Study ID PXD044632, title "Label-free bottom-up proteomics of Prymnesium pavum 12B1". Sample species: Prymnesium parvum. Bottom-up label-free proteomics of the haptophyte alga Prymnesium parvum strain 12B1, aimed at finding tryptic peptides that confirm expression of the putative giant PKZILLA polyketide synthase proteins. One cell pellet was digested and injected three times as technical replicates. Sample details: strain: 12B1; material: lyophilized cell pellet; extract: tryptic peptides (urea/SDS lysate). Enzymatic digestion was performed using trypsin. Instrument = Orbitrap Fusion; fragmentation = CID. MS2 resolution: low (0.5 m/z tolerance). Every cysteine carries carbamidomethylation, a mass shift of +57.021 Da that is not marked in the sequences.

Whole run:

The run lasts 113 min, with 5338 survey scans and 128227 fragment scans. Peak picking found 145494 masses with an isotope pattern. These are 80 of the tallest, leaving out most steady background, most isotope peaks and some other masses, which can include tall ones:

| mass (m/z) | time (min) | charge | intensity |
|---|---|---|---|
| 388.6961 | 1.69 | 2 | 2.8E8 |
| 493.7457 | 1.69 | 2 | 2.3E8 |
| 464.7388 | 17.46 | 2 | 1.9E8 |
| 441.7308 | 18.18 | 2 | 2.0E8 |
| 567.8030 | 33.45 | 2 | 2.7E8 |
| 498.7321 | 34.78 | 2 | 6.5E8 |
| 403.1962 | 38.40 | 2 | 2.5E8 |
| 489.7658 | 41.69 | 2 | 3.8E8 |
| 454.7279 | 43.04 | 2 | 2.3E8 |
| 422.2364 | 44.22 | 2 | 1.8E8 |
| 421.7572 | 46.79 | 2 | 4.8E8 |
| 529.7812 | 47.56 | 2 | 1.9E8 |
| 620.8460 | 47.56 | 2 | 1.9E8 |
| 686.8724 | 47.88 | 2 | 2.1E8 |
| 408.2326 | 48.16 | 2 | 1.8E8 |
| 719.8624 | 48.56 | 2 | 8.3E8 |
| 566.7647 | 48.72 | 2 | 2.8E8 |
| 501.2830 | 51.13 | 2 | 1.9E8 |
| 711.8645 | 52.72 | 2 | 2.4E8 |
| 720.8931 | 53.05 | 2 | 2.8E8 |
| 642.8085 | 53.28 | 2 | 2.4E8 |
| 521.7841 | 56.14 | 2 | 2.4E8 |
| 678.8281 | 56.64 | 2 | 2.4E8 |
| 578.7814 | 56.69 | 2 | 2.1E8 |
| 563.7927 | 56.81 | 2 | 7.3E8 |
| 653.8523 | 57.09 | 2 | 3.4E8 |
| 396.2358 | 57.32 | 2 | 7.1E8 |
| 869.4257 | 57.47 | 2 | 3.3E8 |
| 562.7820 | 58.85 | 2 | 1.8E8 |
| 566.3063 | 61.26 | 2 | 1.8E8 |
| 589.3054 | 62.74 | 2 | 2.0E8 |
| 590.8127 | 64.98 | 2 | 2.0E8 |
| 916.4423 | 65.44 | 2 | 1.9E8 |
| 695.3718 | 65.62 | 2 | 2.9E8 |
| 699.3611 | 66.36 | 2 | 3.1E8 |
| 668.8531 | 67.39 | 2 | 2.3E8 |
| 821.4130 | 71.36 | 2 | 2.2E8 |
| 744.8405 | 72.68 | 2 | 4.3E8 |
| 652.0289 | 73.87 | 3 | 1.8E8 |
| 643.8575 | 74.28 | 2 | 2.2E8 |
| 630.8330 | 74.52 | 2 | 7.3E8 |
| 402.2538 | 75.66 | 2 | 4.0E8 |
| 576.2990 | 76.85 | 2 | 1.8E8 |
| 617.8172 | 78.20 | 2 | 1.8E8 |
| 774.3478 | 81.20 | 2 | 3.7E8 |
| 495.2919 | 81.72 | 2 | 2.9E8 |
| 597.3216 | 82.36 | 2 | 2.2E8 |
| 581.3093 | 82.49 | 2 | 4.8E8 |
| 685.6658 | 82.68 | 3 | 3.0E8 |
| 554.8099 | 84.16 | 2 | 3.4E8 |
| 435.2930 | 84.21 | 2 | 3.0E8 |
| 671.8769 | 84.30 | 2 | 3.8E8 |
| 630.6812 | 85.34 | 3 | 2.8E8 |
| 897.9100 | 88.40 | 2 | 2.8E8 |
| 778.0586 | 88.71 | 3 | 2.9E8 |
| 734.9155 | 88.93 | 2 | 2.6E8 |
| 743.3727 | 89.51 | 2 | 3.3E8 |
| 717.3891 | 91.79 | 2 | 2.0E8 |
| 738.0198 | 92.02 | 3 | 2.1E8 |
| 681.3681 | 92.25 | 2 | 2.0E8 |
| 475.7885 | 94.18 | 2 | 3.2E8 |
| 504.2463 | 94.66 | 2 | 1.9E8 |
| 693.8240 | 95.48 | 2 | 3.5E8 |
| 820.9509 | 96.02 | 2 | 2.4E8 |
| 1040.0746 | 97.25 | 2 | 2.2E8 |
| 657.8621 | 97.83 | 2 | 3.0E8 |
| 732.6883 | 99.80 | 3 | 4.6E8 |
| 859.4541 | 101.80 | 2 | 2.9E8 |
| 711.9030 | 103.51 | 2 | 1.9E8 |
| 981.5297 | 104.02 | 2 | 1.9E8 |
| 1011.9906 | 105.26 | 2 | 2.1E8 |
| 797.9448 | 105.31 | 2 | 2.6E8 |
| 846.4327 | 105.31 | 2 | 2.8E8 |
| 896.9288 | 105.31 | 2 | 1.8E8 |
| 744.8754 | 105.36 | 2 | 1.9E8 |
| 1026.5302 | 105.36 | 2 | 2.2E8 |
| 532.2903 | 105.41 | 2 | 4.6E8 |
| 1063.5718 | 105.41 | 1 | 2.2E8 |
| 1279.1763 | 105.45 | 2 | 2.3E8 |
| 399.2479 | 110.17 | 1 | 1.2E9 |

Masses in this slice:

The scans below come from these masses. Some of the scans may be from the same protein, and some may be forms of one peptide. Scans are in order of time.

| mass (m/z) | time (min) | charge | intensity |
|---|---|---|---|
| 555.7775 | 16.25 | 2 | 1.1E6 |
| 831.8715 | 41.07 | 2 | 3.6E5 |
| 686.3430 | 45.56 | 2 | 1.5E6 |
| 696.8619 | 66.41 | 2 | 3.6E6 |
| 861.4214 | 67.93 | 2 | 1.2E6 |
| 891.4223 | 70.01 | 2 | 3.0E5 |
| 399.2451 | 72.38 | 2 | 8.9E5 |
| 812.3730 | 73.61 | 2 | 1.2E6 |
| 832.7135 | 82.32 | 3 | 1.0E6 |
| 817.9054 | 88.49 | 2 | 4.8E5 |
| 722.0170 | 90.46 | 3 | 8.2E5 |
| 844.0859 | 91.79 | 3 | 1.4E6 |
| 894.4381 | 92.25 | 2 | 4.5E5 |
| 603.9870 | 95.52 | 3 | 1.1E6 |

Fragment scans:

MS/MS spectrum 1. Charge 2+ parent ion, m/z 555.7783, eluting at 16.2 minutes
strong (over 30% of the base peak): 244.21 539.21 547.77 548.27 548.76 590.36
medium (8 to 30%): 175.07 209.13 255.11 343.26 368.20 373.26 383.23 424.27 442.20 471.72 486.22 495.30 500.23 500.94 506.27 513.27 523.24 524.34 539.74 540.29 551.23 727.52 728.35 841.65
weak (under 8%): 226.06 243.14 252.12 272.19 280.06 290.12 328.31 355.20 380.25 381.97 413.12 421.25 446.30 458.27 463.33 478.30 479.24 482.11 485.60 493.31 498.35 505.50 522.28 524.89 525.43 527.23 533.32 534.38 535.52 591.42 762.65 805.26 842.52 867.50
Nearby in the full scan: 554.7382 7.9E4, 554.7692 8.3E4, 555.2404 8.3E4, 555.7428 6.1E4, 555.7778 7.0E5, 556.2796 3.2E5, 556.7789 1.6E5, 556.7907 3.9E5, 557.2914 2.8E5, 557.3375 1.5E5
Proposed peptide: unknown

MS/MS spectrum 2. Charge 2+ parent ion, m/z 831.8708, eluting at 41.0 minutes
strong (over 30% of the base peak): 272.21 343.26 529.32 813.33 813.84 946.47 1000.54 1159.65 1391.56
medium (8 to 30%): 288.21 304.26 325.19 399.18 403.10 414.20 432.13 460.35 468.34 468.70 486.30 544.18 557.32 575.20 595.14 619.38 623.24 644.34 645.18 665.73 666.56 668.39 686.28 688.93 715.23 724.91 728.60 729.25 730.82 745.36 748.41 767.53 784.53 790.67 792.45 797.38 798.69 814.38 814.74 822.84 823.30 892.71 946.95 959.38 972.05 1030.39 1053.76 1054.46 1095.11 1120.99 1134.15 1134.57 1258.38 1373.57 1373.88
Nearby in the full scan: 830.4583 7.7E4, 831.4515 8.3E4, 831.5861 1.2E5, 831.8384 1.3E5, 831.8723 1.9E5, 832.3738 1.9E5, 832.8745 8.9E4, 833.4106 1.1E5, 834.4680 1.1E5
Proposed peptide: TTTTVEAEDADDAAPR (confidence 99%)
Source protein: SAP domain-containing protein (AB1Y20_003063, A0AB34JAT0)
Ions assigned:
813.33 y8-NH3
1159.65 y11
343.26 y3
529.32 y5
1391.56 b14
272.21 y2
959.38 y9
1030.39 y10
1373.57 b14-H2O
1258.38 y12
686.28 b7-H2O
414.20 y4
715.23 y7
822.84 p-H2O 2+
304.26 b3
1134.57 b11
486.30 b5-H2O
644.34 y6
730.82 y14 2+
325.19 y3-H2O

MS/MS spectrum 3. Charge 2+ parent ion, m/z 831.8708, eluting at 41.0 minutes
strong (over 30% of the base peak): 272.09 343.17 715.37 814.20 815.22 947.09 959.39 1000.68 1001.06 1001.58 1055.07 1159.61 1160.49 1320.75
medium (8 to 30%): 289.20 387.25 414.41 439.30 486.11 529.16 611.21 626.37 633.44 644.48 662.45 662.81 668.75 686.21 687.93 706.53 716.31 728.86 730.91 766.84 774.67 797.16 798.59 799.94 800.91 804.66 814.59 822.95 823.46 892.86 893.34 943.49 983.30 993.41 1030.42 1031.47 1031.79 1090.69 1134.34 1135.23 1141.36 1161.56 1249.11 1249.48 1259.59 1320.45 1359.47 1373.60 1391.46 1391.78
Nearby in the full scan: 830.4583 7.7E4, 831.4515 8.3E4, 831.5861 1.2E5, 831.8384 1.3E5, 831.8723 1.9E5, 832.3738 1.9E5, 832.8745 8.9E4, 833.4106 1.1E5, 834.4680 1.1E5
Same precursor as scan 2 and at about the same time. Recurring here: that scan's y4, y5, y6, y7, y9, y10, y11 and y14 2+.
Proposed peptide: TTTTVEAEDADDAAPR (confidence 99%)
Source protein: SAP domain-containing protein (AB1Y20_003063, A0AB34JAT0)
Ions assigned:
272.09 y2
1159.61 y11
1320.75 b13
1160.49 y11 13C
715.37 y7
959.39 y9
343.17 y3
1030.42 y10
1391.78 b14
633.44 b6
1134.34 b11
1373.60 b14-H2O
1031.47 y10 13C
730.91 y14 2+
626.37 y6-H2O
1249.48 b12
387.25 b4-H2O
1359.47 y13
644.48 y6
716.31 y7 13C
529.16 y5
414.41 y4
1135.23 b11 13C
686.21 b7-H2O
822.95 p-H2O 2+

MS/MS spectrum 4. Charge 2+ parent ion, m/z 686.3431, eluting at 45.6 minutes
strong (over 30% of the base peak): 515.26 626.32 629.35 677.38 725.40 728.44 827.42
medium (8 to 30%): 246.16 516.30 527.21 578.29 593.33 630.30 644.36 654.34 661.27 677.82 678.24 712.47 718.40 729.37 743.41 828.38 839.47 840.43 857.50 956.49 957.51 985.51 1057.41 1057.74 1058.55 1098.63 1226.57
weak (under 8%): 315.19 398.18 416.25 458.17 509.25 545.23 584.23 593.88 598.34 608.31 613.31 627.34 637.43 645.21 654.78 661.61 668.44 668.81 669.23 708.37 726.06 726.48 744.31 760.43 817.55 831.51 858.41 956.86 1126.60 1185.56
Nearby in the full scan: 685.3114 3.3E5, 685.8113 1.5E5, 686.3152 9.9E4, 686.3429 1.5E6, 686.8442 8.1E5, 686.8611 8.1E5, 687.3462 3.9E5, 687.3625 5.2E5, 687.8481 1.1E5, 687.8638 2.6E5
Proposed peptide: SVGATEVVNPGDAR (confidence 99%)
Source protein: PDZ domain-containing protein (AB1Y20_004068, A0AB34J9H9)
Ions assigned:
629.35 y6
515.26 y5
728.44 y7
626.32 b7-H2O
725.40 b8-H2O
677.38 p-H2O 2+
827.42 y8
857.50 b9
644.36 b7
630.30 y6 13C
956.49 y9
743.41 b8
729.37 y7 13C
527.21 b6-H2O
246.16 y2
839.47 b9-H2O
516.30 y5 13C
593.33 y12 2+
1057.74 y10
828.38 y8 13C
545.23 b6
315.19 b4
858.41 b9 13C
645.21 b7 13C
1126.60 b12
744.31 b8 13C
398.18 b5-H2O
1185.56 y12
416.25 b5

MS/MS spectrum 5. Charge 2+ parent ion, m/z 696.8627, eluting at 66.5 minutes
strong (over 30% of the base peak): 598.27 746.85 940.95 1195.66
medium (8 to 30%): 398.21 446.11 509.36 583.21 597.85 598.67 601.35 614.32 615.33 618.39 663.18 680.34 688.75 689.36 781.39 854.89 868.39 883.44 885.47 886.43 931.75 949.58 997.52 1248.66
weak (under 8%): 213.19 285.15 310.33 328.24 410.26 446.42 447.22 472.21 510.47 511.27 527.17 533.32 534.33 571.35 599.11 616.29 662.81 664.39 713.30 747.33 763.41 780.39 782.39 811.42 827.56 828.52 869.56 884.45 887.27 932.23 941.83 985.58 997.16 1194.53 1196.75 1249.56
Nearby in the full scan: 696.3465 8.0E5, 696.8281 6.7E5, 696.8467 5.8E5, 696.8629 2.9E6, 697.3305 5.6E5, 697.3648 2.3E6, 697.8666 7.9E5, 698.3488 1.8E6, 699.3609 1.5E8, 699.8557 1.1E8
Proposed peptide: no peptide assigned

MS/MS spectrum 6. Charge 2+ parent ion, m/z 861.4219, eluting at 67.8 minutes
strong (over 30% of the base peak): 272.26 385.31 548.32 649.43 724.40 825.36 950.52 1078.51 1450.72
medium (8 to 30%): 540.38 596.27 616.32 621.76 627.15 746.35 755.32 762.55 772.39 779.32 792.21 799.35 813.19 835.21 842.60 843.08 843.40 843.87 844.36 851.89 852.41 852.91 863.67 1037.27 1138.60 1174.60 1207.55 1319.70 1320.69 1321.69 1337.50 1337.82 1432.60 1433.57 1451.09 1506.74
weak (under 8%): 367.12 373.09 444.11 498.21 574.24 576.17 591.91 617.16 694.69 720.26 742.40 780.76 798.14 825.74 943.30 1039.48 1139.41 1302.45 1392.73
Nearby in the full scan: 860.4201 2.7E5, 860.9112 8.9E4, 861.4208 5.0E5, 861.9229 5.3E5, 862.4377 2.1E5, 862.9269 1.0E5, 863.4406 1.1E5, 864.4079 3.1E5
Proposed peptide: TNNANEQSTLTYLPR (confidence 99%)
Source protein: Cyclic nucleotide-binding domain-containing protein (AB1Y20_019843, A0AB34JVM0)
Ions assigned:
385.31 y3
649.43 y5
1078.51 y9
950.52 y8
548.32 y4
1450.72 b13
272.26 y2
1319.70 b12-H2O
1337.50 b12
627.15 b6-NH3
772.39 b7
1321.69 y11
762.55 y6
1207.55 y10
852.41 p-H2O 2+
1506.74 y13
755.32 b7-NH3
863.67 y7
1174.60 b11
1320.69 b12-H2O 13C
616.32 a6
498.21 b5-NH3
373.09 a4
943.30 b9-NH3
1392.73 y12

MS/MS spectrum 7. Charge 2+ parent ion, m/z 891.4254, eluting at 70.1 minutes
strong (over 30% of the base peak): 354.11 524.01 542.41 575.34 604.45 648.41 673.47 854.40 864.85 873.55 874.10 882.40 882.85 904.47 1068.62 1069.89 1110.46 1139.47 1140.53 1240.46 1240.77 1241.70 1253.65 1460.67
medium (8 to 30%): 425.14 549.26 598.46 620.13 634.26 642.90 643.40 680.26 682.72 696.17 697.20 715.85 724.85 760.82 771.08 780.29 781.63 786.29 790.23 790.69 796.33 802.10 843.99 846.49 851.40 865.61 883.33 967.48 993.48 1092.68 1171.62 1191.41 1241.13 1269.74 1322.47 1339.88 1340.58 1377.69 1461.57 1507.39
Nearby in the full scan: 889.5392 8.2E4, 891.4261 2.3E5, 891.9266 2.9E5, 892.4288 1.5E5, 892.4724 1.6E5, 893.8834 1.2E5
Proposed peptide: ENQAVTATINTYAEEK (confidence 90%)
Source protein: PDZ domain-containing protein (AB1Y20_004068, A0AB34J9H9)
Ions assigned:
1240.46 y11
854.40 y7
1068.62 y9
882.40 p-H2O 2+
1139.47 y10
542.41 b5
1140.53 y10 13C
354.11 b3-H2O
425.14 b4-H2O
643.40 b6
697.20 b7-NH3 or y13-H2O 2+
967.48 y8
1377.69 b13
1339.88 y12

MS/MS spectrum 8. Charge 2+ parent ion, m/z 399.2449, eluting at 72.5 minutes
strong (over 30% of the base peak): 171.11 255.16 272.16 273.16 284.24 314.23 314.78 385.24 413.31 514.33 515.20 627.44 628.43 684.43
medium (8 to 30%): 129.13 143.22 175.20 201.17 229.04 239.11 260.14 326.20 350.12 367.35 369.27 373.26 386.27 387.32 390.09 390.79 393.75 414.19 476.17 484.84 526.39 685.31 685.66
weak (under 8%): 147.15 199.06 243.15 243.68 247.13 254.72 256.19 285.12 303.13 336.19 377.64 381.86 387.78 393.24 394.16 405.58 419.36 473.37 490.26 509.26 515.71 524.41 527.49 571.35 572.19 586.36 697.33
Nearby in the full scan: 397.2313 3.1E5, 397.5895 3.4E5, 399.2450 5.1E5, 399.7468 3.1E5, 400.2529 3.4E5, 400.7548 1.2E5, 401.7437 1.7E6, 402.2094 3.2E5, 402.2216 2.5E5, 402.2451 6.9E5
Proposed peptide: LGLELPR (confidence 99%)
Source protein: Cyclic nucleotide-binding domain-containing protein (AB1Y20_019843, A0AB34JVM0)
Ions assigned:
514.33 y4
385.24 y3
314.23 y5 2+
272.16 y2
627.44 y5
684.43 y6
413.31 b4
284.24 b3
171.11 b2
386.27 y3 13C
526.39 b5
685.31 y6 13C
175.20 y1
143.22 a2
414.19 b4 13C
367.35 y3-H2O
527.49 b5 13C

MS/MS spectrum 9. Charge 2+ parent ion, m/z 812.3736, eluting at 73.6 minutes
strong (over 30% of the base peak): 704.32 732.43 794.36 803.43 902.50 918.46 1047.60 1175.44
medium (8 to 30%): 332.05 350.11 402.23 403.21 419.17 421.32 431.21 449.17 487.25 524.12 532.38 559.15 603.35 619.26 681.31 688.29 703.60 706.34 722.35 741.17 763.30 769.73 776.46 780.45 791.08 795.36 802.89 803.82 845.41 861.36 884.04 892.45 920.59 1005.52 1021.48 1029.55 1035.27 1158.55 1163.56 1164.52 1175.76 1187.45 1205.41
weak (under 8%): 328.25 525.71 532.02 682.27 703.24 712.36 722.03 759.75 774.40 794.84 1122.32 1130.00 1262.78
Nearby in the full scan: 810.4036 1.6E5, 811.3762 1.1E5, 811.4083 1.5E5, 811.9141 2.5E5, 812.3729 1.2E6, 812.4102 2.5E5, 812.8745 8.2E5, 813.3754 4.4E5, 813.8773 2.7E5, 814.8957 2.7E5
Proposed peptide: FDSVQEGEEAINSAK (confidence 99%)
Source protein: Cyclic nucleotide-binding domain-containing protein (AB1Y20_019843, A0AB34JVM0)
Ions assigned:
918.46 y9
1047.60 y10
1175.44 y11
803.43 p-H2O 2+
732.43 y7
603.35 y6
706.34 b6
431.21 b4-H2O
1158.55 y11-NH3
532.38 y5
419.17 y4
1021.48 b9
449.17 b4
892.45 b8
688.29 b6-H2O
421.32 a4
350.11 b3
763.30 b7
861.36 y8
402.23 y4-NH3
1029.55 y10-H2O

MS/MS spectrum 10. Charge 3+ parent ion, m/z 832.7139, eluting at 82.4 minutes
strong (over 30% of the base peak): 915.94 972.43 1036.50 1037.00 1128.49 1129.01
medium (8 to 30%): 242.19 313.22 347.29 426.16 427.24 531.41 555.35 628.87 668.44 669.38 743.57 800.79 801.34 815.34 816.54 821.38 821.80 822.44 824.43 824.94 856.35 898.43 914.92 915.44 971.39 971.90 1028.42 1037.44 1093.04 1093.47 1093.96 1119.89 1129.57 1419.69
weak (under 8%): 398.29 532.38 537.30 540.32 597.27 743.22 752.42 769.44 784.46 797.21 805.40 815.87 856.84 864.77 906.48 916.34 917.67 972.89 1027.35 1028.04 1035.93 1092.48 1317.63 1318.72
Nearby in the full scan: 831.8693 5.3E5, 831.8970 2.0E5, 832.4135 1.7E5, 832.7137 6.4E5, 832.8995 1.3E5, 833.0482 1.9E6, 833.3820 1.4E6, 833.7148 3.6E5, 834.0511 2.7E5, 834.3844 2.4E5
Proposed peptide: LQAIELTQDGGDSLMGDDGHNGPR (confidence 90%)
Source protein: Cyclic nucleotide-binding domain-containing protein (AB1Y20_019843, A0AB34JVM0)
Ions assigned:
1128.49 y22 2+
313.22 b3
815.34 b16 2+
971.90 y19 2+
426.16 b4 or y4-NH3
668.44 b6
914.92 y18 2+
555.35 b5
800.79 y16 2+
242.19 b2
669.38 b6 13C
1092.48 y21 2+
398.29 a4
769.44 b7
743.22 y15 2+
1035.93 y20 2+
537.30 b5-H2O

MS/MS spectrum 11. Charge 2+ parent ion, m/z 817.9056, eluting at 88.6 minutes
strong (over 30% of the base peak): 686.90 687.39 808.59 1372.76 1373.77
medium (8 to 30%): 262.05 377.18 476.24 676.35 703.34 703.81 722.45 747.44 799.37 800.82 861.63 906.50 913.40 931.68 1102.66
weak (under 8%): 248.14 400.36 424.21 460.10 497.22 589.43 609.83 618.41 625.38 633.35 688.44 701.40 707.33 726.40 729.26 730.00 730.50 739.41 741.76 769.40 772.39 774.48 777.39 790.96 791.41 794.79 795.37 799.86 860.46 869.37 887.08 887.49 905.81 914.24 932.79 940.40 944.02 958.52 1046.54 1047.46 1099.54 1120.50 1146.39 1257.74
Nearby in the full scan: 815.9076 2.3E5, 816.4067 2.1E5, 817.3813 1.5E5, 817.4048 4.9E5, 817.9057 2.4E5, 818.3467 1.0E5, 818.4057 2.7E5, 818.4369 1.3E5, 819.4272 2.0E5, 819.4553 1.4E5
Proposed peptide: no confident match

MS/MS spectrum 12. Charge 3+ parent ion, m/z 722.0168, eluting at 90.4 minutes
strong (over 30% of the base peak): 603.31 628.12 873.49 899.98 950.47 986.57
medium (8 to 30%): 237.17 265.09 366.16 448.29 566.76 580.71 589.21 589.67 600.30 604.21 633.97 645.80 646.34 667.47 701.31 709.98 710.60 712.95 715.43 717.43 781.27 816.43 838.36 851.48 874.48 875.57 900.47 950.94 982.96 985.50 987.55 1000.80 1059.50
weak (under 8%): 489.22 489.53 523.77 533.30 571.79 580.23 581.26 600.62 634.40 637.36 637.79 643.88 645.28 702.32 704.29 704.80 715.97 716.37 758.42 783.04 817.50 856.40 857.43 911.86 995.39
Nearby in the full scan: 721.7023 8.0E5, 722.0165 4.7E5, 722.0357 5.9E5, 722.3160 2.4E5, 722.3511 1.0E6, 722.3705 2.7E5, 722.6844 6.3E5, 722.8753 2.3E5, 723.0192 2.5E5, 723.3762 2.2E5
Proposed peptide: TYTPGELIFRPGDPGDCLR (confidence 99%)
Source protein: Cyclic nucleotide-binding domain-containing protein (AB1Y20_019843, A0AB34JVM0)
Ions assigned:
899.98 y16 2+
950.47 y17 2+
986.57 y9
603.31 y5-NH3
717.43 y6
237.17 a2
366.16 b3
265.09 b2
645.80 y11 2+
987.55 y9 13C
851.48 y15 2+
448.29 y3
715.43 b13-H2O 2+
604.21 y5-NH3 13C
758.42 y13 2+
571.79 y10 2+

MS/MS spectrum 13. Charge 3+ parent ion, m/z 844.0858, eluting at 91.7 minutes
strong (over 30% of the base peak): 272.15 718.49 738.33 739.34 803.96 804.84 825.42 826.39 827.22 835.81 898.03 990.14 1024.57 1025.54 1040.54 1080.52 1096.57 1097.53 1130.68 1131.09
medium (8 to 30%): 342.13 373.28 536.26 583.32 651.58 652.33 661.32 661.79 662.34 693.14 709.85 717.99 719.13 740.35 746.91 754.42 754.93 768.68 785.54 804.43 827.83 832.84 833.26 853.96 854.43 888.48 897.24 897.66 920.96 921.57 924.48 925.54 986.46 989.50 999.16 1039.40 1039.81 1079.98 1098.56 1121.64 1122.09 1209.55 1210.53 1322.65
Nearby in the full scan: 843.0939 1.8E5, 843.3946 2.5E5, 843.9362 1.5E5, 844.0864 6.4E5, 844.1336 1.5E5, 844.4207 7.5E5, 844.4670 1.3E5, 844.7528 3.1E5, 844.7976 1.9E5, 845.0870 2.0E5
Proposed peptide: LGIIFHQNTPAELGDVSSDYTPR (confidence 99%)
Source protein: PDZ domain-containing protein (AB1Y20_004068, A0AB34J9H9)
Ions assigned:
825.42 y7
738.33 y6
804.84 y15 2+
1096.57 y10
1024.57 b9
803.96 b15 2+
272.15 y2
373.28 y3
924.48 y8
1039.40 y9
536.26 y4
1079.98 b20 2+
897.24 b17 2+
717.99 b13 2+
1121.64 b10
1209.55 y11
1210.53 y11 13C

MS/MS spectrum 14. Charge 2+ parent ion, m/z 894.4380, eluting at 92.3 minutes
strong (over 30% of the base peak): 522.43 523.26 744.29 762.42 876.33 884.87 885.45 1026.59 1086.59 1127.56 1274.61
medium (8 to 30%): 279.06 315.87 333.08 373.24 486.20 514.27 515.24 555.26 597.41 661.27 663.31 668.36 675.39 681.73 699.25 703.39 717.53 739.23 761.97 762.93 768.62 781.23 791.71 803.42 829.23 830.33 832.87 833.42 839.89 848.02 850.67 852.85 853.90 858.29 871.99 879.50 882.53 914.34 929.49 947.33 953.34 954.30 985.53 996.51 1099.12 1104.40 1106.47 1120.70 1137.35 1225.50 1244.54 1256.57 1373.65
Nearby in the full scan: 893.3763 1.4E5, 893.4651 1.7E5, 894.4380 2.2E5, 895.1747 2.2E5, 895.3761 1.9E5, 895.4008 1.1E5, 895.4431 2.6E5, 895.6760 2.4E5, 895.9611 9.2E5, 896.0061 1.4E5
Proposed peptide: SDLVVFTPDDPQLDAR (confidence 99%)
Source protein: STAS domain-containing protein (AB1Y20_006440, A0AB34IXH6)
Ions assigned:
1026.59 y9
1127.56 y10
885.45 p-H2O 2+
1274.61 y11
762.42 b7
514.27 b5
699.25 y6
1373.65 y12
929.49 y8
661.27 b6
1256.57 y11-H2O

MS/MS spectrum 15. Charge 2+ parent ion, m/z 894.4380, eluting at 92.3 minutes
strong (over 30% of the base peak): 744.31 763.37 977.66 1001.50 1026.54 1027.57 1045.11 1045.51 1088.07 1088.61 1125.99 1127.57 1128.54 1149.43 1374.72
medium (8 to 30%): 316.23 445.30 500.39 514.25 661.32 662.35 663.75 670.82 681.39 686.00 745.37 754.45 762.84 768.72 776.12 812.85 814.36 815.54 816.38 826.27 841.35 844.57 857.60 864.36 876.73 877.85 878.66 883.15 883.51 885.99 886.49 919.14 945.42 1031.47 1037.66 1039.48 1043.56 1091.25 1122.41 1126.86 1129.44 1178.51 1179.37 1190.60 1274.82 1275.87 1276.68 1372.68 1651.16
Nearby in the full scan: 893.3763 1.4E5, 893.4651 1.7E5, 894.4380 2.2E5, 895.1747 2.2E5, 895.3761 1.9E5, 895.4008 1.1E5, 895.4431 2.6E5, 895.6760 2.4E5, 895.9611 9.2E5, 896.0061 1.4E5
The same precursor as scan 14 and at about the same time. Shared peaks include that scan's b5, b6, y9, y10 and y11.
Proposed peptide: SDLVVFTPDDPQLDAR (confidence 90%)
Source protein: STAS domain-containing protein (AB1Y20_006440, A0AB34IXH6)
Ions assigned:
1026.54 y9
1127.57 y10
744.31 b7-H2O
841.35 b8-H2O
814.36 y7
661.32 b6
745.37 b7-H2O 13C
514.25 b5
316.23 b3
681.39 y6-H2O
1274.82 y11
1275.87 y11 13C
815.54 y7 13C

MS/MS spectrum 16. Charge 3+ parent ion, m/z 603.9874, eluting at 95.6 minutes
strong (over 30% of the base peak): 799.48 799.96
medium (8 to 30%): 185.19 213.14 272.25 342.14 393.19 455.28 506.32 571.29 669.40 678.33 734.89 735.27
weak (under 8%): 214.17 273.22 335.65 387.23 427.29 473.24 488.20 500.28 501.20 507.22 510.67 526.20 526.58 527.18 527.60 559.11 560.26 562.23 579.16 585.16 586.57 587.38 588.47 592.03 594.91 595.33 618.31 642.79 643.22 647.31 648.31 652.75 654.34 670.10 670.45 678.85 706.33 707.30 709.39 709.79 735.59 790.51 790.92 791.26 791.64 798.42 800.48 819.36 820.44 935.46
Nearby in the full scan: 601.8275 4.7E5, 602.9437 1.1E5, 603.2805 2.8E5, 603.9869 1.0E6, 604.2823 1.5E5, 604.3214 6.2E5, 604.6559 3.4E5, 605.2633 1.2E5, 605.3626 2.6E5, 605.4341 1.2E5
Proposed peptide: LVEIAKPDFQYLMSR (confidence 99%)
Source protein: Cyclic nucleotide-binding domain-containing protein (AB1Y20_019843, A0AB34JVM0)
Ions assigned:
799.48 y13 2+
213.14 b2
669.40 y5
393.19 y3
506.32 y4
185.19 a2
342.14 b3
678.33 y11 2+
734.89 y12 2+
455.28 b4
571.29 b10 2+
642.79 y10 2+
709.39 b12 2+
654.34 b6

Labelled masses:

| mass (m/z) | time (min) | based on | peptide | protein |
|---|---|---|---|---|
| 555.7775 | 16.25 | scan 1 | unknown | - |
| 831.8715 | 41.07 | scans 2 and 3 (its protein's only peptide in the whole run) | TTTTVEAEDADDAAPR | SAP domain-containing protein (A0AB34JAT0) (rests on one peptide) |
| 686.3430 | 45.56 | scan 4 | SVGATEVVNPGDAR | PDZ domain-containing protein (A0AB34J9H9) |
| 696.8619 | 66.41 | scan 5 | unknown | - |
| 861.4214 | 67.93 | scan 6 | TNNANEQSTLTYLPR | Cyclic nucleotide-binding domain-containing protein (A0AB34JVM0) |
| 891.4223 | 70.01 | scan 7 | ENQAVTATINTYAEEK | PDZ domain-containing protein (A0AB34J9H9) |
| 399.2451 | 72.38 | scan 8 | LGLELPR | Cyclic nucleotide-binding domain-containing protein (A0AB34JVM0) |
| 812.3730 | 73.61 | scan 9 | FDSVQEGEEAINSAK | Cyclic nucleotide-binding domain-containing protein (A0AB34JVM0) |
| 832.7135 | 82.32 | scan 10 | LQAIELTQDGGDSLMGDDGHNGPR | Cyclic nucleotide-binding domain-containing protein (A0AB34JVM0) |
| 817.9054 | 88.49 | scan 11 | unknown | - |
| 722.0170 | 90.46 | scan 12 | TYTPGELIFRPGDPGDCLR | Cyclic nucleotide-binding domain-containing protein (A0AB34JVM0) |
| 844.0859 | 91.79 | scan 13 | LGIIFHQNTPAELGDVSSDYTPR | PDZ domain-containing protein (A0AB34J9H9) |
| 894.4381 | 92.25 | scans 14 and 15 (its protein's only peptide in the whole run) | SDLVVFTPDDPQLDAR | STAS domain-containing protein (A0AB34IXH6) (rests on one peptide) |
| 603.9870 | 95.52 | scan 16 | LVEIAKPDFQYLMSR | Cyclic nucleotide-binding domain-containing protein (A0AB34JVM0) |

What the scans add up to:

- Scans 4, 7 and 13: 3 peptides of PDZ domain-containing protein (AB1Y20_004068, A0AB34J9H9). These scans cover residues 47-60, 314-329 and 393-415 of its 505 residues.
- Scans 6, 8, 9, 10, 12 and 16: 6 peptides of Cyclic nucleotide-binding domain-containing protein (AB1Y20_019843, A0AB34JVM0). These scans cover residues 12-26, 91-114, 192-206, 233-239, 715-733 and 781-795 of its 939 residues.